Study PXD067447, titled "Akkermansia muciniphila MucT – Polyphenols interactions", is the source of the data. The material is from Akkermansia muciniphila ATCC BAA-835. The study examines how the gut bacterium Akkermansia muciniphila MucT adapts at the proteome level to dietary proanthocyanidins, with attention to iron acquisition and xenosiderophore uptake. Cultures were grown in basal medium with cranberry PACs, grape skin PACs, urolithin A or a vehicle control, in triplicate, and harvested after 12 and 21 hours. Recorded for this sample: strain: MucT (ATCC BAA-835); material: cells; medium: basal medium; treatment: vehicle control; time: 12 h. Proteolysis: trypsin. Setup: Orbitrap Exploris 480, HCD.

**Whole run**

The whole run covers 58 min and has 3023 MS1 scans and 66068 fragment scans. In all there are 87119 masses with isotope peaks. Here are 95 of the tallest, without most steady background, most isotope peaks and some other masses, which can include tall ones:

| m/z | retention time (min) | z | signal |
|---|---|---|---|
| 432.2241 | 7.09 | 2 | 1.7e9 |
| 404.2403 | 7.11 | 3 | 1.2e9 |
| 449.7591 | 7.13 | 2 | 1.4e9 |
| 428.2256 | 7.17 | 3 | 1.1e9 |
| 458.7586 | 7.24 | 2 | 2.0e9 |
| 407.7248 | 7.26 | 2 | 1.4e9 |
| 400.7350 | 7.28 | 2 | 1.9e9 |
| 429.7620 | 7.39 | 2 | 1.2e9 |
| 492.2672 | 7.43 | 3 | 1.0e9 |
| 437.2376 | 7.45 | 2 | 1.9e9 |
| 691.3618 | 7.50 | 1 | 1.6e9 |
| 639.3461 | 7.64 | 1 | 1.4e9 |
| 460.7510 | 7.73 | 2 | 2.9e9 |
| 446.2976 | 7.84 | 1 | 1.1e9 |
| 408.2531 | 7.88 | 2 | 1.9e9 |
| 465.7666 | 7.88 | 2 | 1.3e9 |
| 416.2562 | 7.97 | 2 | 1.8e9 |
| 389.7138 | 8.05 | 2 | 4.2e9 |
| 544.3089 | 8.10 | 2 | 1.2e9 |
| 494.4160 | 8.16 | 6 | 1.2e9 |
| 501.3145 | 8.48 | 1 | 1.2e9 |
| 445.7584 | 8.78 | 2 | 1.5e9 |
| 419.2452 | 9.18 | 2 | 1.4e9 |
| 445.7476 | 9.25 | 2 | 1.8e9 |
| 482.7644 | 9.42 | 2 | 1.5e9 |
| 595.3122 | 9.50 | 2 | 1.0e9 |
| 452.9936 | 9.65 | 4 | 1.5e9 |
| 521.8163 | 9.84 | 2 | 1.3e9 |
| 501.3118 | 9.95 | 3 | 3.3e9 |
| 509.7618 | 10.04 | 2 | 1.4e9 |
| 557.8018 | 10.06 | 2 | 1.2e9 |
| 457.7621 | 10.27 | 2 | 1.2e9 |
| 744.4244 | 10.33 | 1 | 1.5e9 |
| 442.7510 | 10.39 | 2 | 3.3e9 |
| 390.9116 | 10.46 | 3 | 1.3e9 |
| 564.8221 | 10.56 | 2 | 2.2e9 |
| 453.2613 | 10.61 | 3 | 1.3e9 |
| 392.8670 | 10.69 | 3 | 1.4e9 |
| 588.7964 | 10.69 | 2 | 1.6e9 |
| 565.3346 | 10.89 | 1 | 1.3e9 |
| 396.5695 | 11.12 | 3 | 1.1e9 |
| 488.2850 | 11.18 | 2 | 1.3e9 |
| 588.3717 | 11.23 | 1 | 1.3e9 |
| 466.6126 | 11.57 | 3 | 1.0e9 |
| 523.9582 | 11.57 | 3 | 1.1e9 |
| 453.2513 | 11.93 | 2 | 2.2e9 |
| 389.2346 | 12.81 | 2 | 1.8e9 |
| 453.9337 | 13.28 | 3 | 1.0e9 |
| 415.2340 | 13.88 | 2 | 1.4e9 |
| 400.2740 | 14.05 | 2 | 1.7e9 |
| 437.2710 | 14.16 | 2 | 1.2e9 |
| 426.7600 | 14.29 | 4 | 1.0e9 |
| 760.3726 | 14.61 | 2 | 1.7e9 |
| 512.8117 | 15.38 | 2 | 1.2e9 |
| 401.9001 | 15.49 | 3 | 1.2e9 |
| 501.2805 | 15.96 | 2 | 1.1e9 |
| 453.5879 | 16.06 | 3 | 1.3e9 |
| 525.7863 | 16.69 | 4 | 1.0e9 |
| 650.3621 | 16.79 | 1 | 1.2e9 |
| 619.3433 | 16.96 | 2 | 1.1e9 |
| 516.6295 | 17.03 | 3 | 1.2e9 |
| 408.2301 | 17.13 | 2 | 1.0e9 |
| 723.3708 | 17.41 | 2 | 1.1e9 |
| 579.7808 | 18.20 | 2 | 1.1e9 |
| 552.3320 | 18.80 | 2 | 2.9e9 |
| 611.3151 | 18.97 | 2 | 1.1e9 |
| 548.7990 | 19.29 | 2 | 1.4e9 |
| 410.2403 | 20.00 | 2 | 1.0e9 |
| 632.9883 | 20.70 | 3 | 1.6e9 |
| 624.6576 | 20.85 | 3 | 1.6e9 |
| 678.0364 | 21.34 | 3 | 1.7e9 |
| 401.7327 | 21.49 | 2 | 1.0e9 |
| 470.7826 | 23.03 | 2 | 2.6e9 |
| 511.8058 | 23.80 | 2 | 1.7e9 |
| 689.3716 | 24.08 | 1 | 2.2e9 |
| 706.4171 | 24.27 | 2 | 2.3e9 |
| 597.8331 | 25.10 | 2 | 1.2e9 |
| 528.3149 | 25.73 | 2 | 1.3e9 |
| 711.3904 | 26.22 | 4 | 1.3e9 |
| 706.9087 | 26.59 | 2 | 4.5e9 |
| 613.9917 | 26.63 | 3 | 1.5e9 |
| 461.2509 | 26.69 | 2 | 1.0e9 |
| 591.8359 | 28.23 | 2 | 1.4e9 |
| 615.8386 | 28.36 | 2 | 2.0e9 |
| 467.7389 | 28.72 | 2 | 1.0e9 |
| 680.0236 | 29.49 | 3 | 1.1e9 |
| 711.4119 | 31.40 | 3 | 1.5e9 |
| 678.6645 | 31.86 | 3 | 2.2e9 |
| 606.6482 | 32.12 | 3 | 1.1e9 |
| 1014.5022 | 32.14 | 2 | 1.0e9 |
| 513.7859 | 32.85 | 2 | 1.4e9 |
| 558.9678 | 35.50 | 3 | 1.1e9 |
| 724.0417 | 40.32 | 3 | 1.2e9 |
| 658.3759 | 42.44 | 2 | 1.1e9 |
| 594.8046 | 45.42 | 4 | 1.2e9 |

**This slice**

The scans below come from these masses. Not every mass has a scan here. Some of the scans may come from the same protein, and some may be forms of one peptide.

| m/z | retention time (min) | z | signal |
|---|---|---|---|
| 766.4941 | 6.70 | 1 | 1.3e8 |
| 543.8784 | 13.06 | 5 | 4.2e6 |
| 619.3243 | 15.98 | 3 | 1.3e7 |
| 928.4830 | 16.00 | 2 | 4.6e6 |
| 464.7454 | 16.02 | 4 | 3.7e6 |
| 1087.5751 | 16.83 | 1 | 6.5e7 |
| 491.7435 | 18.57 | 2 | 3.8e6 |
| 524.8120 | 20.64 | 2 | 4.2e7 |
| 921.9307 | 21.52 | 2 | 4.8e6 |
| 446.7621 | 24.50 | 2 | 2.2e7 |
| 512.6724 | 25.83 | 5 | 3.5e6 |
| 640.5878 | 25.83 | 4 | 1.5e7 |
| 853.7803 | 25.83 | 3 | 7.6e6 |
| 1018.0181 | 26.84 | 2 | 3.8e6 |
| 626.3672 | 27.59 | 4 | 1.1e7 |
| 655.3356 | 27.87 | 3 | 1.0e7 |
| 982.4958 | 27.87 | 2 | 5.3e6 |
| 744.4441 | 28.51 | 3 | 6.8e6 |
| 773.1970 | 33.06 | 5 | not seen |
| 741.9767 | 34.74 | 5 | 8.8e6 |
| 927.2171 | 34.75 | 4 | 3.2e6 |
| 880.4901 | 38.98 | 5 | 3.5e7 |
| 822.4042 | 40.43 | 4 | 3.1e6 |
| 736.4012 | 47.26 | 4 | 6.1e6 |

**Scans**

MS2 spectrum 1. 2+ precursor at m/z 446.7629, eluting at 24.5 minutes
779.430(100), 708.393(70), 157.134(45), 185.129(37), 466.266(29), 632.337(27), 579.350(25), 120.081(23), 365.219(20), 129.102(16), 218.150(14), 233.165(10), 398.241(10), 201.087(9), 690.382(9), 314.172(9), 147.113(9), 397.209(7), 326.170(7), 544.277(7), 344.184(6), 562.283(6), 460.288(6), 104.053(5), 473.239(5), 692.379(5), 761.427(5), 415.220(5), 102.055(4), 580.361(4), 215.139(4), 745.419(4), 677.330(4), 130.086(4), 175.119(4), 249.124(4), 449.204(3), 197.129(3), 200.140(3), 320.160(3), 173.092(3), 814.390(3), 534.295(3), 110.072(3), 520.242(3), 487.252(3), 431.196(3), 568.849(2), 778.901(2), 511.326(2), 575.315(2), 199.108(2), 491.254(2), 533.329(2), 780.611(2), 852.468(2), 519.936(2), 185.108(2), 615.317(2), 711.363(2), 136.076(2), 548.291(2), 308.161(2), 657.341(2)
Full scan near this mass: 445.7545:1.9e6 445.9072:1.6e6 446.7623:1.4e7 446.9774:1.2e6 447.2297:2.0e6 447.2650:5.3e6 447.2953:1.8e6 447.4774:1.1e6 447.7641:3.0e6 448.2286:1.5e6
Best candidate: IAEITFAK
ID confidence: almost certain
Not ruled out: nothing close
From: Lipolytic protein G-D-S-L family (Amuc_0455, B2UNI1)
Annotation:
| m/z | ion |
|---|---|
| 147.113 | y1 |
| 218.150 | y2 |
| 365.219 | y3 |
| 466.266 | y4 |
| 579.350 | y5 |
| 708.393 | y6 |
| 779.430 | y7 |
| 185.129 | b2 |
| 314.172 | b3 |
| 129.102 | y1-H2O |
| 130.086 | y1-NH3 |
| 200.140 | y2-H2O |
| 690.382 | y6-H2O |
| 761.427 | y7-H2O |
| 157.134 | a2 |
| 173.092 | internal AE-CO |
| 197.129 | internal IT-H2O |
| 201.087 | internal AE |
| 215.139 | internal IT |
| 249.124 | internal TF |
| 320.160 | internal TFA |
| 326.170 | internal EIT-H2O |
| 344.184 | internal EIT |
| 415.220 | internal AEIT |
| 491.254 | internal EITF |
| 102.055 | imm(E) |
| 120.081 | imm(F) |

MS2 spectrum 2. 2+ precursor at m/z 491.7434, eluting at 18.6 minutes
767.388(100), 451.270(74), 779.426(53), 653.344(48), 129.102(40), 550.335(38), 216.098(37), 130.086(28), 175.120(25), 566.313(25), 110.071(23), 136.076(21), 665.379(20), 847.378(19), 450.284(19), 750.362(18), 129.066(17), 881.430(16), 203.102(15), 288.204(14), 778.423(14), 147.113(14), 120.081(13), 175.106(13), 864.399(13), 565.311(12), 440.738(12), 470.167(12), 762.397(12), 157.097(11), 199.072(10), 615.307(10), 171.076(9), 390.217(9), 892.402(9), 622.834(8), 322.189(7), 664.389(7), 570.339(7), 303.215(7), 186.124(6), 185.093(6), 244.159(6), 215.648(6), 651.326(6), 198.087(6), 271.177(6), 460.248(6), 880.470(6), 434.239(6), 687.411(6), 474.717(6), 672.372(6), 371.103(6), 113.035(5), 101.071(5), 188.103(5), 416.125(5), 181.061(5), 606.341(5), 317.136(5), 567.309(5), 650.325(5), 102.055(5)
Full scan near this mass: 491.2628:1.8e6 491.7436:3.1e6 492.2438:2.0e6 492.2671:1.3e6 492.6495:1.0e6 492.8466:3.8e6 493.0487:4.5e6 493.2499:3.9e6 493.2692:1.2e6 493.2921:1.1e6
Best candidate: TNNCVYLR
ID confidence: almost certain
Not ruled out: nothing close
From: Peptide chain release factor (Amuc_1739, B2UMK1)
Annotation:
| m/z | ion |
|---|---|
| 175.120 | y1 |
| 288.204 | y2 |
| 451.270 | y3 |
| 550.335 | y4 |
| 653.344 | y5 |
| 767.388 | y6 |
| 881.430 | y7 |
| 216.098 | b2 |
| 271.177 | y2-NH3 |
| 434.239 | y3-NH3 |
| 750.362 | y6-NH3 |
| 864.399 | y7-NH3 |
| 198.087 | b2-H2O |
| 199.072 | b2-NH3 |
| 416.125 | b4-NH3 |
| 188.103 | a2 |
| 136.076 | imm(Y) |

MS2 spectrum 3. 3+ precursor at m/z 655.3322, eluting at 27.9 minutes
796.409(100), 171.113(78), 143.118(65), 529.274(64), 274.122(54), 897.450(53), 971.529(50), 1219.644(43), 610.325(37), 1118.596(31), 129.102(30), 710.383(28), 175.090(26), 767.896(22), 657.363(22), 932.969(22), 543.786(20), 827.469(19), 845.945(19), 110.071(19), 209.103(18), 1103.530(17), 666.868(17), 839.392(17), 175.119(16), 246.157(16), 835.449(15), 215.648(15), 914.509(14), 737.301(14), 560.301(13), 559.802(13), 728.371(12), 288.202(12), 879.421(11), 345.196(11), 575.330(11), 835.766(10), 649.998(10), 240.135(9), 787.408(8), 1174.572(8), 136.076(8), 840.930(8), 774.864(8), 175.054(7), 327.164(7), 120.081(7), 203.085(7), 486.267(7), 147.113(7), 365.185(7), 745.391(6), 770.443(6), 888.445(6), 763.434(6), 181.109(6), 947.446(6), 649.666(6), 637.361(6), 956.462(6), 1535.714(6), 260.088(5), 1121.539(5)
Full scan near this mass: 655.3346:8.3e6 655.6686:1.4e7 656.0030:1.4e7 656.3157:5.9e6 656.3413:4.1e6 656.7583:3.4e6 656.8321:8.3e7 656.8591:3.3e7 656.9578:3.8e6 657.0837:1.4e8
Best candidate: VACVGDSITFGSGLKPGEAR
ID confidence: highly likely
Not ruled out: nothing close
From: Lipolytic protein G-D-S-L family (Amuc_0455, B2UNI1)
Annotation:
| m/z | ion |
|---|---|
| 175.119 | y1 |
| 246.157 | y2 |
| 529.274 | y5 |
| 657.363 | y6 |
| 827.469 | y8 |
| 914.509 | y9 |
| 971.529 | y10 |
| 486.267 | y10²⁺ |
| 1118.596 | y11 |
| 559.802 | y11²⁺ |
| 1219.644 | y12 |
| 610.325 | y12²⁺ |
| 666.868 | y13²⁺ |
| 710.383 | y14²⁺ |
| 767.896 | y15²⁺ |
| 796.409 | y16²⁺ |
| 845.945 | y17²⁺ |
| 897.450 | y18²⁺ |
| 932.969 | y19²⁺ |
| 171.113 | b2 |
| 274.122 | b3 |
| 787.408 | y16-H2O²⁺ |
| 888.445 | y18-H2O²⁺ |
| 143.118 | a2 |
| 649.666 | precursor-NH3³⁺ |
| 175.054 | internal AC |
| 175.090 | internal CV-CO |
| 203.085 | internal CV |
| 260.088 | internal GDS |
| 120.081 | imm(F) |
| 560.301 | y11²⁺ iso1 |
| 649.998 | precursor-NH3³⁺ iso1 |
Probably mixed in: HAFSMYPIMSK, charge 2, m/z 656.32; its peaks: y1 147.113, b2 209.103, y3 365.185, b8 947.446, y8 956.462, y9 1103.530, y10 1174.572

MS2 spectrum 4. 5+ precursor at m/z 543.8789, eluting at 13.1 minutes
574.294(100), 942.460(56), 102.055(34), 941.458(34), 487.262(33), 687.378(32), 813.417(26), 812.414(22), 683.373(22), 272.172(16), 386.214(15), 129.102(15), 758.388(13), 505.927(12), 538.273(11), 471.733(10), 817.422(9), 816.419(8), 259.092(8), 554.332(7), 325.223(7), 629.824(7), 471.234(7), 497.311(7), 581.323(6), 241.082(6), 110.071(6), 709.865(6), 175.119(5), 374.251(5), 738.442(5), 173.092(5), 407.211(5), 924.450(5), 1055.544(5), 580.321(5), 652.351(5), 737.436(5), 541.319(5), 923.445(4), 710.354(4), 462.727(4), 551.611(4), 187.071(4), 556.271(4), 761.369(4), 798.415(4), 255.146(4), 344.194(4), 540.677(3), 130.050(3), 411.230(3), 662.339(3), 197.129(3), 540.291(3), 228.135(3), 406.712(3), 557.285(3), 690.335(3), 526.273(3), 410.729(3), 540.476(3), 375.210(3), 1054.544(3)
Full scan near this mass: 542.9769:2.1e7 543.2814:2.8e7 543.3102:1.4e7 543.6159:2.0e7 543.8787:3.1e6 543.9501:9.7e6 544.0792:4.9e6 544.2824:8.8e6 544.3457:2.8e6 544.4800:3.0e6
Best candidate: no reliable match
A peptide near this m/z would explain some peaks: KPVTAGEEELSTNPR, charge 3, m/z 543.28; its peaks: y1 175.119, y2 272.172, b3 325.223, y3 386.214, y4 487.262, b5 497.311, b6 554.332, y5 574.294, b7 683.373, y6 687.378, b8 812.414, y7 816.419, b9 941.458, b10 1054.544

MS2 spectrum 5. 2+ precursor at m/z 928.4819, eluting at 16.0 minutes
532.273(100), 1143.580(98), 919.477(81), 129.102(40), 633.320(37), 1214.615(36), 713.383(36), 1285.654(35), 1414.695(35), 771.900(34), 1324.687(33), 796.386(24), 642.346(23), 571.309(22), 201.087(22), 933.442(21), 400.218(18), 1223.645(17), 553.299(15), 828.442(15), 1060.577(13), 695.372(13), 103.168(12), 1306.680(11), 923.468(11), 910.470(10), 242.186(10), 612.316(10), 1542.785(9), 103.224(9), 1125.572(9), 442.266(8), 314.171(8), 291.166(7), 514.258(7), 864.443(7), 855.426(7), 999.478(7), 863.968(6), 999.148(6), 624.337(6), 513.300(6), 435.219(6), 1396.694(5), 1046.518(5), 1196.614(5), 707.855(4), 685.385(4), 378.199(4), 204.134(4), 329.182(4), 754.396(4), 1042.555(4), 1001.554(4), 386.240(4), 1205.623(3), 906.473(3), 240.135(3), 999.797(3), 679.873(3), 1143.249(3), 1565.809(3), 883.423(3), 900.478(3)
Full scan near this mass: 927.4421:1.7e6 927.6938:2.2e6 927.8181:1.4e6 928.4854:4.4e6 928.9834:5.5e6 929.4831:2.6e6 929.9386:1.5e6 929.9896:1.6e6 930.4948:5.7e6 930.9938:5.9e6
Best candidate: EAIKEAAPLHYTPGSSGK
ID confidence: almost certain
Not ruled out: nothing close
From: Uncharacterized protein (Amuc_1936, B2UNN3)
Annotation:
| m/z | ion |
|---|---|
| 204.134 | y2 |
| 291.166 | y3 |
| 378.199 | y4 |
| 435.219 | y5 |
| 532.273 | y6 |
| 633.320 | y7 |
| 796.386 | y8 |
| 933.442 | y9 |
| 1046.518 | y10 |
| 1143.580 | y11 |
| 1214.615 | y12 |
| 1285.654 | y13 |
| 1414.695 | y14 |
| 707.855 | y14²⁺ |
| 1542.785 | y15 |
| 771.900 | y15²⁺ |
| 828.442 | y16²⁺ |
| 863.968 | y17²⁺ |
| 201.087 | b2 |
| 314.171 | b3 |
| 442.266 | b4 |
| 571.309 | b5 |
| 642.346 | b6 |
| 713.383 | b7 |
| 1060.577 | b10 |
| 1223.645 | b11 |
| 1324.687 | b12 |
| 1565.809 | b15 |
| 855.426 | b17²⁺ |
| 129.102 | y1-H2O |
| 514.258 | y6-H2O |
| 1125.572 | y11-H2O |
| 1196.614 | y12-H2O |
| 1396.694 | y14-H2O |
| 553.299 | b5-H2O |
| 624.337 | b6-H2O |
| 695.372 | b7-H2O |
| 1205.623 | b11-H2O |
| 1306.680 | b12-H2O |
| 685.385 | a7 |
| 919.477 | precursor-H2O²⁺ |
| 240.135 | internal AAP |
| 242.186 | internal IK |
| 329.182 | internal KEA |
| 400.218 | internal KEAA |
| 612.316 | internal PLHYT |

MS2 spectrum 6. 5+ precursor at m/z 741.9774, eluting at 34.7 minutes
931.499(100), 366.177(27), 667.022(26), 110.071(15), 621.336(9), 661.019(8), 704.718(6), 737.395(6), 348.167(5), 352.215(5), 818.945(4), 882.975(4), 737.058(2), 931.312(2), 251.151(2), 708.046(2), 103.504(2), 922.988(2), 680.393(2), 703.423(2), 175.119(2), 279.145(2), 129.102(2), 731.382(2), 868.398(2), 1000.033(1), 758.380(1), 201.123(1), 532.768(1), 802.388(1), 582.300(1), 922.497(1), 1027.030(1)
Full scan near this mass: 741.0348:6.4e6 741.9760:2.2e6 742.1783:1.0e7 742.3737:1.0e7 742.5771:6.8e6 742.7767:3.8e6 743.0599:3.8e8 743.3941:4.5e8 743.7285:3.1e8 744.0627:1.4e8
Best candidate: KYKVSLFDALHPLSDHPEWYVDGLHPTEQGAR
ID confidence: about even
Not ruled out: nothing close
From: Lipolytic protein G-D-S-L family (Amuc_0455, B2UNI1), if the peptide is right
Annotation:
| m/z | ion |
|---|---|
| 175.119 | y1 |
| 758.380 | y7 |
| 110.071 | imm(H) |

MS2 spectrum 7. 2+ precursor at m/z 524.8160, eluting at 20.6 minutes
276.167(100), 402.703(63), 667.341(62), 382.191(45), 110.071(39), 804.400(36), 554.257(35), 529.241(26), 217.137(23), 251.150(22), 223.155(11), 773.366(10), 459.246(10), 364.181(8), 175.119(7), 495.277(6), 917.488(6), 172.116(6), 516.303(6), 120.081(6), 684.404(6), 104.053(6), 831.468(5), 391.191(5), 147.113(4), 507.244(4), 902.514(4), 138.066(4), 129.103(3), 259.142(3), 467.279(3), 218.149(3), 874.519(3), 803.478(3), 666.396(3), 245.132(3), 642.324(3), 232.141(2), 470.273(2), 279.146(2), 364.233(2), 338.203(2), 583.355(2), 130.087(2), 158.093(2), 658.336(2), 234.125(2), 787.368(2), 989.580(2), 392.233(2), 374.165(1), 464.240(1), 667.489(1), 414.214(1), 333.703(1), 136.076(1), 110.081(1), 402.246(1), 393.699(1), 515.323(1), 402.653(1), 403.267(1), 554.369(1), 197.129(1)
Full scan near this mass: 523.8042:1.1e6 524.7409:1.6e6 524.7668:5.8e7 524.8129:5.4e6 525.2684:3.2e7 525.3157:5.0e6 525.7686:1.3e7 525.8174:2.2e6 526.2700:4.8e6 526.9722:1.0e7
Relative to scan 1, this peptide measures about 156.11 Da heavier. Shared peaks include scan 1's y1 and y2. Shifted by that mass: scan 1's b3 to 470.273 (b4 here).
Best candidate: RIAEITFAK
ID confidence: highly likely
Not ruled out: nothing close
From: Lipolytic protein G-D-S-L family (Amuc_0455, B2UNI1)
Annotation:
| m/z | ion |
|---|---|
| 147.113 | y1 |
| 218.149 | y2 |
| 470.273 | b4 |
| 583.355 | b5 |
| 684.404 | b6 |
| 831.468 | b7 |
| 902.514 | b8 |
| 129.103 | y1-H2O |
| 130.087 | y1-NH3 |
| 666.396 | b6-H2O |
| 333.703 | b6-H2O²⁺ |
| 803.478 | a7 |
| 874.519 | a8 |
| 516.303 | precursor-NH3²⁺ |
| 120.081 | imm(F) |
Probably mixed in: MLHLYDTR, charge 2, m/z 524.77; its peaks: y1 175.119, b2 245.132, y2 276.167, b3 382.191, y3 391.191, b4 495.277, y4 554.257, b5 658.336, y5 667.341, b6 773.366, y6 804.400, y7 917.488

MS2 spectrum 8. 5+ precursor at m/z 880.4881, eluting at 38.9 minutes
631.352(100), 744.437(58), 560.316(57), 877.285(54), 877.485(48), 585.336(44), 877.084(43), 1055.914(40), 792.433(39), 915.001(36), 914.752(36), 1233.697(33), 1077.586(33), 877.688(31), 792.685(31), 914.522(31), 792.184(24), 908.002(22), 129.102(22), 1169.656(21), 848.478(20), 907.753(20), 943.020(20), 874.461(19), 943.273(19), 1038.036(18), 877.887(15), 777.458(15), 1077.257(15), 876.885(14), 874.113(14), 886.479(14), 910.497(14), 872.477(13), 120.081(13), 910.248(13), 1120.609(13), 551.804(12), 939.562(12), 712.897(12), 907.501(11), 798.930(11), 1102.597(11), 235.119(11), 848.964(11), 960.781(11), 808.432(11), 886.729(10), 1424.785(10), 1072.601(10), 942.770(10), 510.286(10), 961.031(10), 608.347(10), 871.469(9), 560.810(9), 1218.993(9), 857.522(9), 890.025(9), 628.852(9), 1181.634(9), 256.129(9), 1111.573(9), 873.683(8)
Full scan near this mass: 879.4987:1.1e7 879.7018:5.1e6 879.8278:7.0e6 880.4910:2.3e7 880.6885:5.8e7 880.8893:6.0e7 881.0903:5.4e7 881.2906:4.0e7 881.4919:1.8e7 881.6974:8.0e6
Best candidate: unidentified

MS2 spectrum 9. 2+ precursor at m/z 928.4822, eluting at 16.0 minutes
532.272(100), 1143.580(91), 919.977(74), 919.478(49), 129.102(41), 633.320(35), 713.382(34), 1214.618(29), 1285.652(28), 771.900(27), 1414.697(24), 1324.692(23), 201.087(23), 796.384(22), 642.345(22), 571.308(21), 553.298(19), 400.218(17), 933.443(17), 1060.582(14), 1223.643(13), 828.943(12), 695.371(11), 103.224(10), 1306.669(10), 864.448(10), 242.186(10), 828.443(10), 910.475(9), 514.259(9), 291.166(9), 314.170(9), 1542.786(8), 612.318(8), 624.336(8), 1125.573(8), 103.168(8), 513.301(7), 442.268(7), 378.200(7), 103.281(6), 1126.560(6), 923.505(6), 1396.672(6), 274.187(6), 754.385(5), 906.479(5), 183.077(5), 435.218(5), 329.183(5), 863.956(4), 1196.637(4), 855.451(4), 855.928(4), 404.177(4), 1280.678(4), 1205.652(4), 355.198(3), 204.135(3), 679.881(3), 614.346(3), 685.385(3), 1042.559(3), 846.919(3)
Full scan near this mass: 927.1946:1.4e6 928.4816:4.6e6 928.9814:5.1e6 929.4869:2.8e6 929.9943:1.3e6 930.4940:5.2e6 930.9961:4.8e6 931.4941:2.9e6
The same precursor as scan 5 and at about the same time. The peaks in common include scan 5's y11, y12, y13, y14, y15, y15²⁺, y16²⁺ and y17²⁺.
Best candidate: EAIKEAAPLHYTPGSSGK
ID confidence: almost certain
Not ruled out: nothing close
From: Uncharacterized protein (Amuc_1936, B2UNN3)
Annotation:
| m/z | ion |
|---|---|
| 204.135 | y2 |
| 291.166 | y3 |
| 378.200 | y4 |
| 435.218 | y5 |
| 532.272 | y6 |
| 633.320 | y7 |
| 796.384 | y8 |
| 933.443 | y9 |
| 1143.580 | y11 |
| 1214.618 | y12 |
| 1285.652 | y13 |
| 1414.697 | y14 |
| 1542.786 | y15 |
| 771.900 | y15²⁺ |
| 828.443 | y16²⁺ |
| 863.956 | y17²⁺ |
| 201.087 | b2 |
| 314.170 | b3 |
| 442.268 | b4 |
| 571.308 | b5 |
| 642.345 | b6 |
| 713.382 | b7 |
| 1060.582 | b10 |
| 1223.643 | b11 |
| 1324.692 | b12 |
| 129.102 | y1-H2O |
| 514.259 | y6-H2O |
| 1125.573 | y11-H2O |
| 1126.560 | y11-NH3 |
| 1396.672 | y14-H2O |
| 855.451 | y17-NH3²⁺ |
| 183.077 | b2-H2O |
| 553.298 | b5-H2O |
| 624.336 | b6-H2O |
| 695.371 | b7-H2O |
| 1042.559 | b10-H2O |
| 1306.669 | b12-H2O |
| 846.919 | b17-NH3²⁺ |
| 685.385 | a7 |
| 919.478 | precursor-H2O²⁺ |
| 919.977 | precursor-NH3²⁺ |
| 242.186 | internal IK |
| 329.183 | internal KEA |
| 400.218 | internal KEAA |
| 612.318 | internal PLHYT |
| 828.943 | y16²⁺ iso1 |

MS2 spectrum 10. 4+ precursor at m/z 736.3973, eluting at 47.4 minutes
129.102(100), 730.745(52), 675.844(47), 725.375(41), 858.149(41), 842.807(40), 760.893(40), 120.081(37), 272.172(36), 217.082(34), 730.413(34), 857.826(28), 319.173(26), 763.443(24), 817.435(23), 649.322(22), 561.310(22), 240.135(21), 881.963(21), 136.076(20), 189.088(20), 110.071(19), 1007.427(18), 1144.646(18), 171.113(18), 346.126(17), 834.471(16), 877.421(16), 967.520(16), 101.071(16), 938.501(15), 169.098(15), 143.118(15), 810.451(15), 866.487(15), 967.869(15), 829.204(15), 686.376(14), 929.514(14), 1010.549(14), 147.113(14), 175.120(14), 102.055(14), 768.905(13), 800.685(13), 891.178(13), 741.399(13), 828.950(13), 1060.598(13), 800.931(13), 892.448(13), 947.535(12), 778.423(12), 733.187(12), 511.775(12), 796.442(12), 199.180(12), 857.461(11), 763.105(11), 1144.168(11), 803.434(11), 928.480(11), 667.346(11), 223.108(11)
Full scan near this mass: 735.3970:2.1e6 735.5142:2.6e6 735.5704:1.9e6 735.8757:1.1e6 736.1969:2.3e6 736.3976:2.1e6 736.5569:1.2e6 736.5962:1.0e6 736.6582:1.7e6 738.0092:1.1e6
Best candidate: not identified

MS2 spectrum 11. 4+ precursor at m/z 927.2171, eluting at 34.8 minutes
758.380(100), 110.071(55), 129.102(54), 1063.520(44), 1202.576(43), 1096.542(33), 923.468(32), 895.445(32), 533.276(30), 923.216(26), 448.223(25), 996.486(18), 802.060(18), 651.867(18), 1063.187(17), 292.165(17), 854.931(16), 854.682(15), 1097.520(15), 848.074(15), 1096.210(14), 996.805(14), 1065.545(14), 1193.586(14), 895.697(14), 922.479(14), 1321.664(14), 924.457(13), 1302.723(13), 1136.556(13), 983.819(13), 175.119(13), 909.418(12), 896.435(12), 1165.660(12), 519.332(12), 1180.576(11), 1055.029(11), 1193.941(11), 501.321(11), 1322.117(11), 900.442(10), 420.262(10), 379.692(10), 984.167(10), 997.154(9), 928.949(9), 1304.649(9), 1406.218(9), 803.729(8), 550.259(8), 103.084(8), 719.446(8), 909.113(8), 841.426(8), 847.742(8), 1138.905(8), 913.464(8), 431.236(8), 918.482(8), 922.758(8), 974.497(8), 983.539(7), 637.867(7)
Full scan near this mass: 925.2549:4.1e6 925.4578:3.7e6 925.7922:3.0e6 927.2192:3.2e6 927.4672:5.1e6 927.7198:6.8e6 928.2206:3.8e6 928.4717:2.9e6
Best candidate: KYKVSLFDALHPLSDHPEWYVDGLHPTEQGAR
ID confidence: highly likely
Not ruled out: nothing close
From: Lipolytic protein G-D-S-L family (Amuc_0455, B2UNI1)
Annotation:
| m/z | ion |
|---|---|
| 175.119 | y1 |
| 431.236 | y4 |
| 758.380 | y7 |
| 379.692 | y7²⁺ |
| 895.445 | y8 |
| 448.223 | y8²⁺ |
| 1065.545 | y10 |
| 533.276 | y10²⁺ |
| 1180.576 | y11 |
| 996.486 | y17²⁺ |
| 1097.520 | y19²⁺ |
| 1202.576 | y21²⁺ |
| 802.060 | y21³⁺ |
| 847.742 | y22³⁺ |
| 909.113 | y24³⁺ |
| 1063.187 | y28³⁺ |
| 1096.210 | y29³⁺ |
| 1138.905 | y30³⁺ |
| 292.165 | b2 |
| 420.262 | b3 |
| 519.332 | b4 |
| 719.446 | b6 |
| 1165.660 | b10 |
| 1302.723 | b11 |
| 651.867 | b11²⁺ |
| 1406.218 | b24²⁺ |
| 1193.586 | y21-H2O²⁺ |
| 501.321 | b4-H2O |
| 110.071 | imm(H) |
| 848.074 | y22³⁺ iso1 |
| 1063.520 | y28³⁺ iso1 |
| 1096.542 | y29³⁺ iso1 |

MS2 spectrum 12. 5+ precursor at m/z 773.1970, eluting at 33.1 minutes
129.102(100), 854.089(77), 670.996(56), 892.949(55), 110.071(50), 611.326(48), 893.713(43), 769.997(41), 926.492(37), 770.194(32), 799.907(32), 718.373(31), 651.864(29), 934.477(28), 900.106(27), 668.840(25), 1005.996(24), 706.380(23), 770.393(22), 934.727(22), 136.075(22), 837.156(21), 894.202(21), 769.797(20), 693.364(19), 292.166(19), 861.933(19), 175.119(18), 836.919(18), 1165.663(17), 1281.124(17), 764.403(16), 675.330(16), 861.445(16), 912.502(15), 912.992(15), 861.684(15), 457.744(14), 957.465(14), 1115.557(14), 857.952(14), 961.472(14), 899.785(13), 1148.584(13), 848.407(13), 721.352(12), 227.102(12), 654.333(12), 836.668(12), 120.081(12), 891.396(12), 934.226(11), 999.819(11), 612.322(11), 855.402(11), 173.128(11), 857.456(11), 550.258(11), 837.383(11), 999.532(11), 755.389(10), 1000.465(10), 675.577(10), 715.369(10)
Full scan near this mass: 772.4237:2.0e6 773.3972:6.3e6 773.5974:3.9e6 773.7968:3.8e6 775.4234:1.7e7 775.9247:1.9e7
Relative to scan 11, the neutral mass is about 156.11 Da heavier. Recurring here: that scan's b2, b10, b11²⁺ and y1. Moved by the same mass, divided by the ion's charge: that scan's y7²⁺ to 457.744 (y8²⁺ here), y10²⁺ to 611.326 (y11²⁺ here), y21³⁺ to 854.089 (y22³⁺ here).
Best candidate: KYKVSLFDALHPLSDHPEWYVDGLHPTEQGARR
ID confidence: highly likely
Not ruled out: nothing close
From: Lipolytic protein G-D-S-L family (Amuc_0455, B2UNI1)
Annotation:
| m/z | ion |
|---|---|
| 175.119 | y1 |
| 457.744 | y8²⁺ |
| 611.326 | y11²⁺ |
| 668.840 | y12²⁺ |
| 718.373 | y13²⁺ |
| 799.907 | y14²⁺ |
| 892.949 | y15²⁺ |
| 957.465 | y16²⁺ |
| 1005.996 | y17²⁺ |
| 670.996 | y17³⁺ |
| 854.089 | y22³⁺ |
| 292.166 | b2 |
| 1165.663 | b10 |
| 651.864 | b11²⁺ |
| 926.492 | b16²⁺ |
| 693.364 | b18³⁺ |
| 755.389 | b19³⁺ |
| 769.797 | precursor-NH3⁵⁺ |
| 227.102 | internal PE |
| 550.258 | internal PLSDH |
| 110.071 | imm(H) |
| 120.081 | imm(F) |
| 136.075 | imm(Y) |
| 769.997 | precursor-NH3⁵⁺ iso1 |
| 770.194 | precursor-NH3⁵⁺ iso2 |
| 770.393 | precursor-NH3⁵⁺ iso3 |

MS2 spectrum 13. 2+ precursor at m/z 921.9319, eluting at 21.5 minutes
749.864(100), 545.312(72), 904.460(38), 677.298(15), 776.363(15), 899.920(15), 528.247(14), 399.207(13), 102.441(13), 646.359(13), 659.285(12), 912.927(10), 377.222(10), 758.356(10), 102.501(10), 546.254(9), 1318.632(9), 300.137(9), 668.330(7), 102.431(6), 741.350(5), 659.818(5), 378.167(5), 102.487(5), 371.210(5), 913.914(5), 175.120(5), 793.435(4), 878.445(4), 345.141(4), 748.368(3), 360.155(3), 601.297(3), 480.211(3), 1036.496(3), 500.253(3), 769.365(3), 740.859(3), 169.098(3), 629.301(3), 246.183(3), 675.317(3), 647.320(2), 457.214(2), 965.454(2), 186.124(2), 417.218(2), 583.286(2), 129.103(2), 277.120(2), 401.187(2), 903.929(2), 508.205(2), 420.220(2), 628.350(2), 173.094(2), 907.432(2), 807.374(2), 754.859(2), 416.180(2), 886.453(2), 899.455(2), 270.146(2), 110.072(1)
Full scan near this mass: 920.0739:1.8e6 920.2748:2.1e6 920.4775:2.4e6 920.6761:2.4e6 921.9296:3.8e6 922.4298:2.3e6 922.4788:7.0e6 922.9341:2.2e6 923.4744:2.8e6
Best candidate: TAGDYPGQAGRWYGSTR
ID confidence: almost certain
Not ruled out: nothing close
From: Lipolytic protein G-D-S-L family (Amuc_0455, B2UNI1)
Annotation:
| m/z | ion |
|---|---|
| 175.120 | y1 |
| 420.220 | y4 |
| 583.286 | y5 |
| 769.365 | y6 |
| 668.330 | y12²⁺ |
| 749.864 | y13²⁺ |
| 807.374 | y14²⁺ |
| 173.094 | b2 |
| 345.141 | b4 |
| 508.205 | b5 |
| 965.454 | y8-NH3 |
| 1036.496 | y9-NH3 |
| 1318.632 | y12-NH3 |
| 659.818 | y12-NH3²⁺ |
| 740.859 | y13-H2O²⁺ |
| 741.350 | y13-NH3²⁺ |
| 480.211 | a5 |
| 912.927 | precursor-H2O²⁺ |

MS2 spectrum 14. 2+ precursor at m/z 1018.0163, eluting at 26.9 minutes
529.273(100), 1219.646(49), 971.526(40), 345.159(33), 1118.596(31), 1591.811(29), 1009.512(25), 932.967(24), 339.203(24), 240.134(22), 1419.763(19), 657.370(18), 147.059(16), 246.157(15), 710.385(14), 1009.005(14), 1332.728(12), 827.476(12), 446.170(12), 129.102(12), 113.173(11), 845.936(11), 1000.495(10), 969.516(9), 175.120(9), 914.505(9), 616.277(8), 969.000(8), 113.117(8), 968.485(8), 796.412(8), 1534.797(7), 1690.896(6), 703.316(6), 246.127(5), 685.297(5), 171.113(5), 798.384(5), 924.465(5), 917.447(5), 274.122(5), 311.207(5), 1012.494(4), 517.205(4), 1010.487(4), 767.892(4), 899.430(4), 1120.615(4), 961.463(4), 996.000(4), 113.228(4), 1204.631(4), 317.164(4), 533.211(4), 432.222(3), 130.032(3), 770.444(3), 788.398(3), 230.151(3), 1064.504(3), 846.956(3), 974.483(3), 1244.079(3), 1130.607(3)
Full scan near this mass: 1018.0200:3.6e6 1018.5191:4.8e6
Relative to scan 3, the neutral mass is about 71.04 Da heavier. Recurring here: that scan's y9, y10, y11, y12, y14²⁺, y15²⁺, y16²⁺ and y17²⁺. Moved by the same mass, divided by the ion's charge: that scan's b3 to 345.159, y18²⁺ to 932.967, y19²⁺ to 968.485.
Best candidate: VAC[Propionamide]VGDSITFGSGLKPGEAR
ID confidence: highly likely
Not ruled out: nothing close
From: Lipolytic protein G-D-S-L family (Amuc_0455, B2UNI1)
Annotation:
| m/z | ion |
|---|---|
| 175.120 | y1 |
| 246.157 | y2 |
| 432.222 | y4 |
| 529.273 | y5 |
| 657.370 | y6 |
| 827.476 | y8 |
| 914.505 | y9 |
| 971.526 | y10 |
| 1118.596 | y11 |
| 1219.646 | y12 |
| 1332.728 | y13 |
| 1419.763 | y14 |
| 710.385 | y14²⁺ |
| 1534.797 | y15 |
| 767.892 | y15²⁺ |
| 1591.811 | y16 |
| 796.412 | y16²⁺ |
| 1690.896 | y17 |
| 845.936 | y17²⁺ |
| 932.967 | y18²⁺ |
| 968.485 | y19²⁺ |
| 171.113 | b2 |
| 345.159 | b3 |
| 616.277 | b6 |
| 703.316 | b7 |
| 917.447 | b9 |
| 1064.504 | b10 |
| 685.297 | b7-H2O |
| 798.384 | b8-H2O |
| 899.430 | b9-H2O |
| 317.164 | a3 |
| 1009.005 | precursor-H2O²⁺ |
| 1009.512 | precursor-NH3²⁺ |
| 246.127 | internal C[Propionamide]V-CO |
| 274.122 | internal C[Propionamide]V |
| 446.170 | internal C[Propionamide]VGD |

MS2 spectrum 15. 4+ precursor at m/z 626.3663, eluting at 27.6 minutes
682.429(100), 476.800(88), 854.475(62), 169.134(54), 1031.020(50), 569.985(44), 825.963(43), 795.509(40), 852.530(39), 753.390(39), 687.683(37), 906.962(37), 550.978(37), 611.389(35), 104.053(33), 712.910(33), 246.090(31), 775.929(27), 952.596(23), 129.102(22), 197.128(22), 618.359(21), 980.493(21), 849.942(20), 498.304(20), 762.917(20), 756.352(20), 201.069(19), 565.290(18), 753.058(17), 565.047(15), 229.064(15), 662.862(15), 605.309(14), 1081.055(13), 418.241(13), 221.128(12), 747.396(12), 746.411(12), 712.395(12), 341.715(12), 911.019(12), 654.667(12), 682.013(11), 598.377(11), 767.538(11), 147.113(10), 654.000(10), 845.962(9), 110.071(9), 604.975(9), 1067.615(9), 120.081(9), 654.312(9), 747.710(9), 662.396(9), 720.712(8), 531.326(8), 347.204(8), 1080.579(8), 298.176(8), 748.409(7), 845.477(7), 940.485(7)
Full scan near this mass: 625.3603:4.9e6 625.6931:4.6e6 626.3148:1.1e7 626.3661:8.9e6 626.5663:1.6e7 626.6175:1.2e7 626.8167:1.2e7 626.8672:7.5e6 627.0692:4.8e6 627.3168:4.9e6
Best candidate: DRLIIAIGPETQKDPTRPLQIK
ID confidence: almost certain
Not ruled out: nothing close
From: Lipolytic protein G-D-S-L family (Amuc_0455, B2UNI1)
Annotation:
| m/z | ion |
|---|---|
| 147.113 | y1 |
| 952.596 | y8 |
| 476.800 | y8²⁺ |
| 1067.615 | y9 |
| 662.396 | y11²⁺ |
| 712.910 | y12²⁺ |
| 825.963 | y14²⁺ |
| 550.978 | y14³⁺ |
| 854.475 | y15²⁺ |
| 569.985 | y15³⁺ |
| 911.019 | y16²⁺ |
| 498.304 | b4 |
| 611.389 | b5 |
| 682.429 | b6 |
| 341.715 | b6²⁺ |
| 795.509 | b7 |
| 852.530 | b8 |
| 775.929 | b14²⁺ |
| 129.102 | y1-H2O |
| 845.477 | y15-H2O²⁺ |
| 845.962 | y15-NH3²⁺ |

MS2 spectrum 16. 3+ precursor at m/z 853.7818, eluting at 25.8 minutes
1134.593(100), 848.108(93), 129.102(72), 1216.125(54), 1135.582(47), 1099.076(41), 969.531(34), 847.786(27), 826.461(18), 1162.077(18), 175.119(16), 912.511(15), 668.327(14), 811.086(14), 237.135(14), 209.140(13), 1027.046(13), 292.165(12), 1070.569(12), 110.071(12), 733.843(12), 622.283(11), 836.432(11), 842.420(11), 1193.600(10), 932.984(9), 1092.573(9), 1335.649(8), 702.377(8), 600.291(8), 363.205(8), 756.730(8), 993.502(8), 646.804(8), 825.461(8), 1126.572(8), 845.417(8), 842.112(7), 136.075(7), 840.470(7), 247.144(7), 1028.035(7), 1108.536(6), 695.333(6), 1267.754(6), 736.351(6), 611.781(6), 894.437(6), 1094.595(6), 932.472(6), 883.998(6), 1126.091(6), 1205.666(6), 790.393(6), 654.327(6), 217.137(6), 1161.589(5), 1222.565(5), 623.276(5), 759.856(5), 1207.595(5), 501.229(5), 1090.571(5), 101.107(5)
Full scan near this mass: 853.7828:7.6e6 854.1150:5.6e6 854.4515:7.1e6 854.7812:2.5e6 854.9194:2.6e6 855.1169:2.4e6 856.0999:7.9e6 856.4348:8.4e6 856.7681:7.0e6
Best candidate: KYAGSDNGSAANRPEAEKLIAAVAR
ID confidence: almost certain
Not ruled out: nothing close
From: Lipolytic protein G-D-S-L family (Amuc_0455, B2UNI1)
Annotation:
| m/z | ion |
|---|---|
| 175.119 | y1 |
| 1267.754 | y12 |
| 840.470 | y16²⁺ |
| 883.998 | y17²⁺ |
| 912.511 | y18²⁺ |
| 969.531 | y19²⁺ |
| 1027.046 | y20²⁺ |
| 1070.569 | y21²⁺ |
| 1099.076 | y22²⁺ |
| 1134.593 | y23²⁺ |
| 756.730 | y23³⁺ |
| 1216.125 | y24²⁺ |
| 811.086 | y24³⁺ |
| 292.165 | b2 |
| 363.205 | b3 |
| 622.283 | b6 |
| 646.804 | b13²⁺ |
| 695.333 | b14²⁺ |
| 759.856 | b15²⁺ |
| 1090.571 | y22-NH3²⁺ |
| 1126.091 | y23-NH3²⁺ |
| 1207.595 | y24-NH3²⁺ |
| 1028.035 | b20-H2O²⁺ |
| 101.107 | a1 |
| 847.786 | precursor-H2O³⁺ |
| 848.108 | precursor-NH3³⁺ |
| 136.075 | imm(Y) |

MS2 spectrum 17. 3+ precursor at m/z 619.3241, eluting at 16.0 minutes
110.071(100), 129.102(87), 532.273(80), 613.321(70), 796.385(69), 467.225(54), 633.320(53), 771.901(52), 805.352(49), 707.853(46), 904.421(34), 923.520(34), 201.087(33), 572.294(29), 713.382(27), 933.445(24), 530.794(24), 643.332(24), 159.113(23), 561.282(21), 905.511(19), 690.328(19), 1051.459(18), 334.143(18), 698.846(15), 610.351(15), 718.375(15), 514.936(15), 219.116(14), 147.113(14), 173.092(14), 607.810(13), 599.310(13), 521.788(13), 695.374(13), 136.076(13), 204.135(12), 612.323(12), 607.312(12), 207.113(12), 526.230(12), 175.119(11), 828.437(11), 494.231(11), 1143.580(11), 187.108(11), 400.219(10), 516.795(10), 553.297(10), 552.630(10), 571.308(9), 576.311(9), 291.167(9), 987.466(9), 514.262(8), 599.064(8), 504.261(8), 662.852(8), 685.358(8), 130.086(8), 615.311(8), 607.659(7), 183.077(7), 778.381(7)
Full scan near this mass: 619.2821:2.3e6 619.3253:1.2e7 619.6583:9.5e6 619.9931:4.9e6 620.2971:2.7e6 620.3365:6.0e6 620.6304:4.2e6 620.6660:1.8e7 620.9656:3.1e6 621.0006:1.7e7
The same neutral mass as scan 9, at another charge and at about the same time. Recurring here: scan 9's y3, y6, y7, y8, y9, y11, y15²⁺ and y16²⁺.
Best candidate: EAIKEAAPLHYTPGSSGK
ID confidence: almost certain
Not ruled out: nothing close
From: Uncharacterized protein (Amuc_1936, B2UNN3)
Annotation:
| m/z | ion |
|---|---|
| 147.113 | y1 |
| 204.135 | y2 |
| 291.167 | y3 |
| 532.273 | y6 |
| 633.320 | y7 |
| 796.385 | y8 |
| 933.445 | y9 |
| 467.225 | y9²⁺ |
| 1143.580 | y11 |
| 572.294 | y11²⁺ |
| 607.810 | y12²⁺ |
| 643.332 | y13²⁺ |
| 707.853 | y14²⁺ |
| 771.901 | y15²⁺ |
| 514.936 | y15³⁺ |
| 828.437 | y16²⁺ |
| 552.630 | y16³⁺ |
| 576.311 | y17³⁺ |
| 201.087 | b2 |
| 571.308 | b5 |
| 713.382 | b7 |
| 923.520 | b9 |
| 530.794 | b10²⁺ |
| 612.323 | b11²⁺ |
| 662.852 | b12²⁺ |
| 129.102 | y1-H2O |
| 130.086 | y1-NH3 |
| 187.108 | y2-NH3 |
| 514.262 | y6-H2O |
| 615.311 | y7-H2O |
| 778.381 | y8-H2O |
| 698.846 | y14-H2O²⁺ |
| 183.077 | b2-H2O |
| 553.297 | b5-H2O |
| 695.374 | b7-H2O |
| 905.511 | b9-H2O |
| 521.788 | b10-H2O²⁺ |
| 173.092 | a2 |
| 613.321 | precursor-H2O³⁺ |
| 400.219 | internal KEAA |
| 110.071 | imm(H) |
| 136.076 | imm(Y) |
Probably mixed in: SVM[Oxidation]VDEGPTMR, charge 2, m/z 619.28; its peaks: y1 175.119, b3 334.143, y4 504.261, y5 561.282, y6 690.328, y7 805.352, y8 904.421, y9 1051.459

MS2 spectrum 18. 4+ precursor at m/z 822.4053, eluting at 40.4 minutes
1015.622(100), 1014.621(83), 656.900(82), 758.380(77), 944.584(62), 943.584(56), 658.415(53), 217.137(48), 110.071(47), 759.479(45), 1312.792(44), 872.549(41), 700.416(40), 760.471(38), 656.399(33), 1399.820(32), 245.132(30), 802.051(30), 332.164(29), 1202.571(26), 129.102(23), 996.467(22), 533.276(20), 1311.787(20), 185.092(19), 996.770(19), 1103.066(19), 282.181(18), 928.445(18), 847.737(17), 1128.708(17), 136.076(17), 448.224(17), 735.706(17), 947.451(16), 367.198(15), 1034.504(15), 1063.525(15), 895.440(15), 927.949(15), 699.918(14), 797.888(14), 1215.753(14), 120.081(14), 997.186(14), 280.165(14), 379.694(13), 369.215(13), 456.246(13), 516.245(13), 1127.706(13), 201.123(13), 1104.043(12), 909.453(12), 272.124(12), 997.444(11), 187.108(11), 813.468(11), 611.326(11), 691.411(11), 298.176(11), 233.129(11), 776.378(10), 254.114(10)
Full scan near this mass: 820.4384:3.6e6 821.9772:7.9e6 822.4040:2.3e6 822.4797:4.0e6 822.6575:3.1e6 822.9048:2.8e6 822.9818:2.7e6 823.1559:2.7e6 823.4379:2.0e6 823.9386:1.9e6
Compared with scan 11, this peptide measures about 419.25 Da lighter. Recurring here: that scan's y7²⁺, y8, y8²⁺, y10²⁺, y17²⁺, y21²⁺, y21³⁺ and y22³⁺.
Best candidate: VSLFDALHPLSDHPEWYVDGLHPTEQGAR
ID confidence: highly likely
Not ruled out: nothing close
From: Lipolytic protein G-D-S-L family (Amuc_0455, B2UNI1)
Annotation:
| m/z | ion |
|---|---|
| 758.380 | y7 |
| 379.694 | y7²⁺ |
| 895.440 | y8 |
| 448.224 | y8²⁺ |
| 533.276 | y10²⁺ |
| 927.949 | y16²⁺ |
| 996.467 | y17²⁺ |
| 1202.571 | y21²⁺ |
| 802.051 | y21³⁺ |
| 847.737 | y22³⁺ |
| 947.451 | y25³⁺ |
| 187.108 | b2 |
| 282.181 | b3-H2O |
| 272.124 | internal VDG |
| 280.165 | internal PLS-H2O |
| 298.176 | internal PLS |
| 110.071 | imm(H) |
| 120.081 | imm(F) |
| 136.076 | imm(Y) |
| 928.445 | y16²⁺ iso1 |

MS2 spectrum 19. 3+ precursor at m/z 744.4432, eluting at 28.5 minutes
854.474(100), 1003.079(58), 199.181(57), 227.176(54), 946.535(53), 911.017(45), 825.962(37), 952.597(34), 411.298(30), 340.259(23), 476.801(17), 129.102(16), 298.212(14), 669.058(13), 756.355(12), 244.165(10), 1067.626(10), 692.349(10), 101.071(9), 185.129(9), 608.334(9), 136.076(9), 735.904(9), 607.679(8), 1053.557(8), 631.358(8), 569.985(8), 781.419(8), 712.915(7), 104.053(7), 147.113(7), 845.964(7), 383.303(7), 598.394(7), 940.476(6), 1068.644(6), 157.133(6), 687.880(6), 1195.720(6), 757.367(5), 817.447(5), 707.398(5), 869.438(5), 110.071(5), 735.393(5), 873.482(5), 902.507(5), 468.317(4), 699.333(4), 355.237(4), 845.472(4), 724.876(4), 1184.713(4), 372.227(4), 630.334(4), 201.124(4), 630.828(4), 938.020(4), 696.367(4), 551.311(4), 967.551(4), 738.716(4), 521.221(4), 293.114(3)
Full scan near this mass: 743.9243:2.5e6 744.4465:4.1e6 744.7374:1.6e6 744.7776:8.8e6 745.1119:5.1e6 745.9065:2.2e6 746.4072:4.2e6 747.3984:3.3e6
Relative to scan 15, this peptide measures about 271.13 Da lighter. Shared peaks include that scan's y1, y8, y8²⁺, y9, y12²⁺, y14²⁺, y15²⁺ and y16²⁺. Moved by the same mass: that scan's b4 to 227.176 (b2 here), b5 to 340.259 (b3 here), b6 to 411.298 (b4 here).
Best candidate: LIIAIGPETQKDPTRPLQIK
ID confidence: almost certain
Not ruled out: nothing close
From: Lipolytic protein G-D-S-L family (Amuc_0455, B2UNI1)
Annotation:
| m/z | ion |
|---|---|
| 147.113 | y1 |
| 598.394 | y5 |
| 952.597 | y8 |
| 476.801 | y8²⁺ |
| 1067.626 | y9 |
| 1195.720 | y10 |
| 712.915 | y12²⁺ |
| 825.962 | y14²⁺ |
| 854.474 | y15²⁺ |
| 911.017 | y16²⁺ |
| 946.535 | y17²⁺ |
| 1003.079 | y18²⁺ |
| 669.058 | y18³⁺ |
| 227.176 | b2 |
| 340.259 | b3 |
| 411.298 | b4 |
| 129.102 | y1-H2O |
| 817.447 | y14-NH3²⁺ |
| 845.472 | y15-H2O²⁺ |
| 845.964 | y15-NH3²⁺ |
| 902.507 | y16-NH3²⁺ |
| 938.020 | y17-NH3²⁺ |
| 631.358 | b12-H2O²⁺ |
| 199.181 | a2 |
| 383.303 | a4 |
| 157.133 | internal IA-CO |
| 185.129 | internal IA |
| 298.212 | internal IIA |
| 355.237 | internal LQI |
| 699.333 | internal PETQKD |
| 101.071 | imm(Q) |

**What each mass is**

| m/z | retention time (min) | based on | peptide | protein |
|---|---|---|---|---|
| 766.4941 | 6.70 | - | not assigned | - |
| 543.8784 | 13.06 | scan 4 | not assigned | - |
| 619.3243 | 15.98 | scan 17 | EAIKEAAPLHYTPGSSGK | Uncharacterized protein (B2UNN3) |
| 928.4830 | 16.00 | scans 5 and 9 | EAIKEAAPLHYTPGSSGK | Uncharacterized protein (B2UNN3) |
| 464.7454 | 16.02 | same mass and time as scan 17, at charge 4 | EAIKEAAPLHYTPGSSGK | Uncharacterized protein (B2UNN3) |
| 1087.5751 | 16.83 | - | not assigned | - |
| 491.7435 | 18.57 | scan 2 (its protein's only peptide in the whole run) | TNNCVYLR | Peptide chain release factor (B2UMK1) (rests on one peptide) |
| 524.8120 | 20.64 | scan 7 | RIAEITFAK | Lipolytic protein G-D-S-L family (B2UNI1) |
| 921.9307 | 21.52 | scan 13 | TAGDYPGQAGRWYGSTR | Lipolytic protein G-D-S-L family (B2UNI1) |
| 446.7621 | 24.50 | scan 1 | IAEITFAK | Lipolytic protein G-D-S-L family (B2UNI1) |
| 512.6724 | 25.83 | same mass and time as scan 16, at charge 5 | KYAGSDNGSAANRPEAEKLIAAVAR | Lipolytic protein G-D-S-L family (B2UNI1) |
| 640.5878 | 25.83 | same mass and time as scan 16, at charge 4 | KYAGSDNGSAANRPEAEKLIAAVAR | Lipolytic protein G-D-S-L family (B2UNI1) |
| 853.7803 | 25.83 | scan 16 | KYAGSDNGSAANRPEAEKLIAAVAR | Lipolytic protein G-D-S-L family (B2UNI1) |
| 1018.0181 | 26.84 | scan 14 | VAC[Propionamide]VGDSITFGSGLKPGEAR | Lipolytic protein G-D-S-L family (B2UNI1) |
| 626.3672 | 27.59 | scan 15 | DRLIIAIGPETQKDPTRPLQIK | Lipolytic protein G-D-S-L family (B2UNI1) |
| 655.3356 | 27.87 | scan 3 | VACVGDSITFGSGLKPGEAR | Lipolytic protein G-D-S-L family (B2UNI1) |
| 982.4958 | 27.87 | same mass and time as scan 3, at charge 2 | VACVGDSITFGSGLKPGEAR | Lipolytic protein G-D-S-L family (B2UNI1) |
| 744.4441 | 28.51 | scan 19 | LIIAIGPETQKDPTRPLQIK | Lipolytic protein G-D-S-L family (B2UNI1) |
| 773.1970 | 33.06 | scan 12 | KYKVSLFDALHPLSDHPEWYVDGLHPTEQGARR | Lipolytic protein G-D-S-L family (B2UNI1) |
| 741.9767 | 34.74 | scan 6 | KYKVSLFDALHPLSDHPEWYVDGLHPTEQGAR (uncertain) | Lipolytic protein G-D-S-L family (B2UNI1), if the peptide is right |
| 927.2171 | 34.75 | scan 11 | KYKVSLFDALHPLSDHPEWYVDGLHPTEQGAR | Lipolytic protein G-D-S-L family (B2UNI1) |
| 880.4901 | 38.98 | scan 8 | not assigned | - |
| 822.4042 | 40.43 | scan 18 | VSLFDALHPLSDHPEWYVDGLHPTEQGAR | Lipolytic protein G-D-S-L family (B2UNI1) |
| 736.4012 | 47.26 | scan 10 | not assigned | - |

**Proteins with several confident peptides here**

- Scans 1, 3, 7, 11, 12, 13, 14, 15, 16, 18 and 19: 10 peptides of Lipolytic protein G-D-S-L family (Amuc_0455, B2UNI1). These scans cover residues 27-46, 70-86, 166-231 and 288-309 of its 325 residues. Scan 6 may belong here too.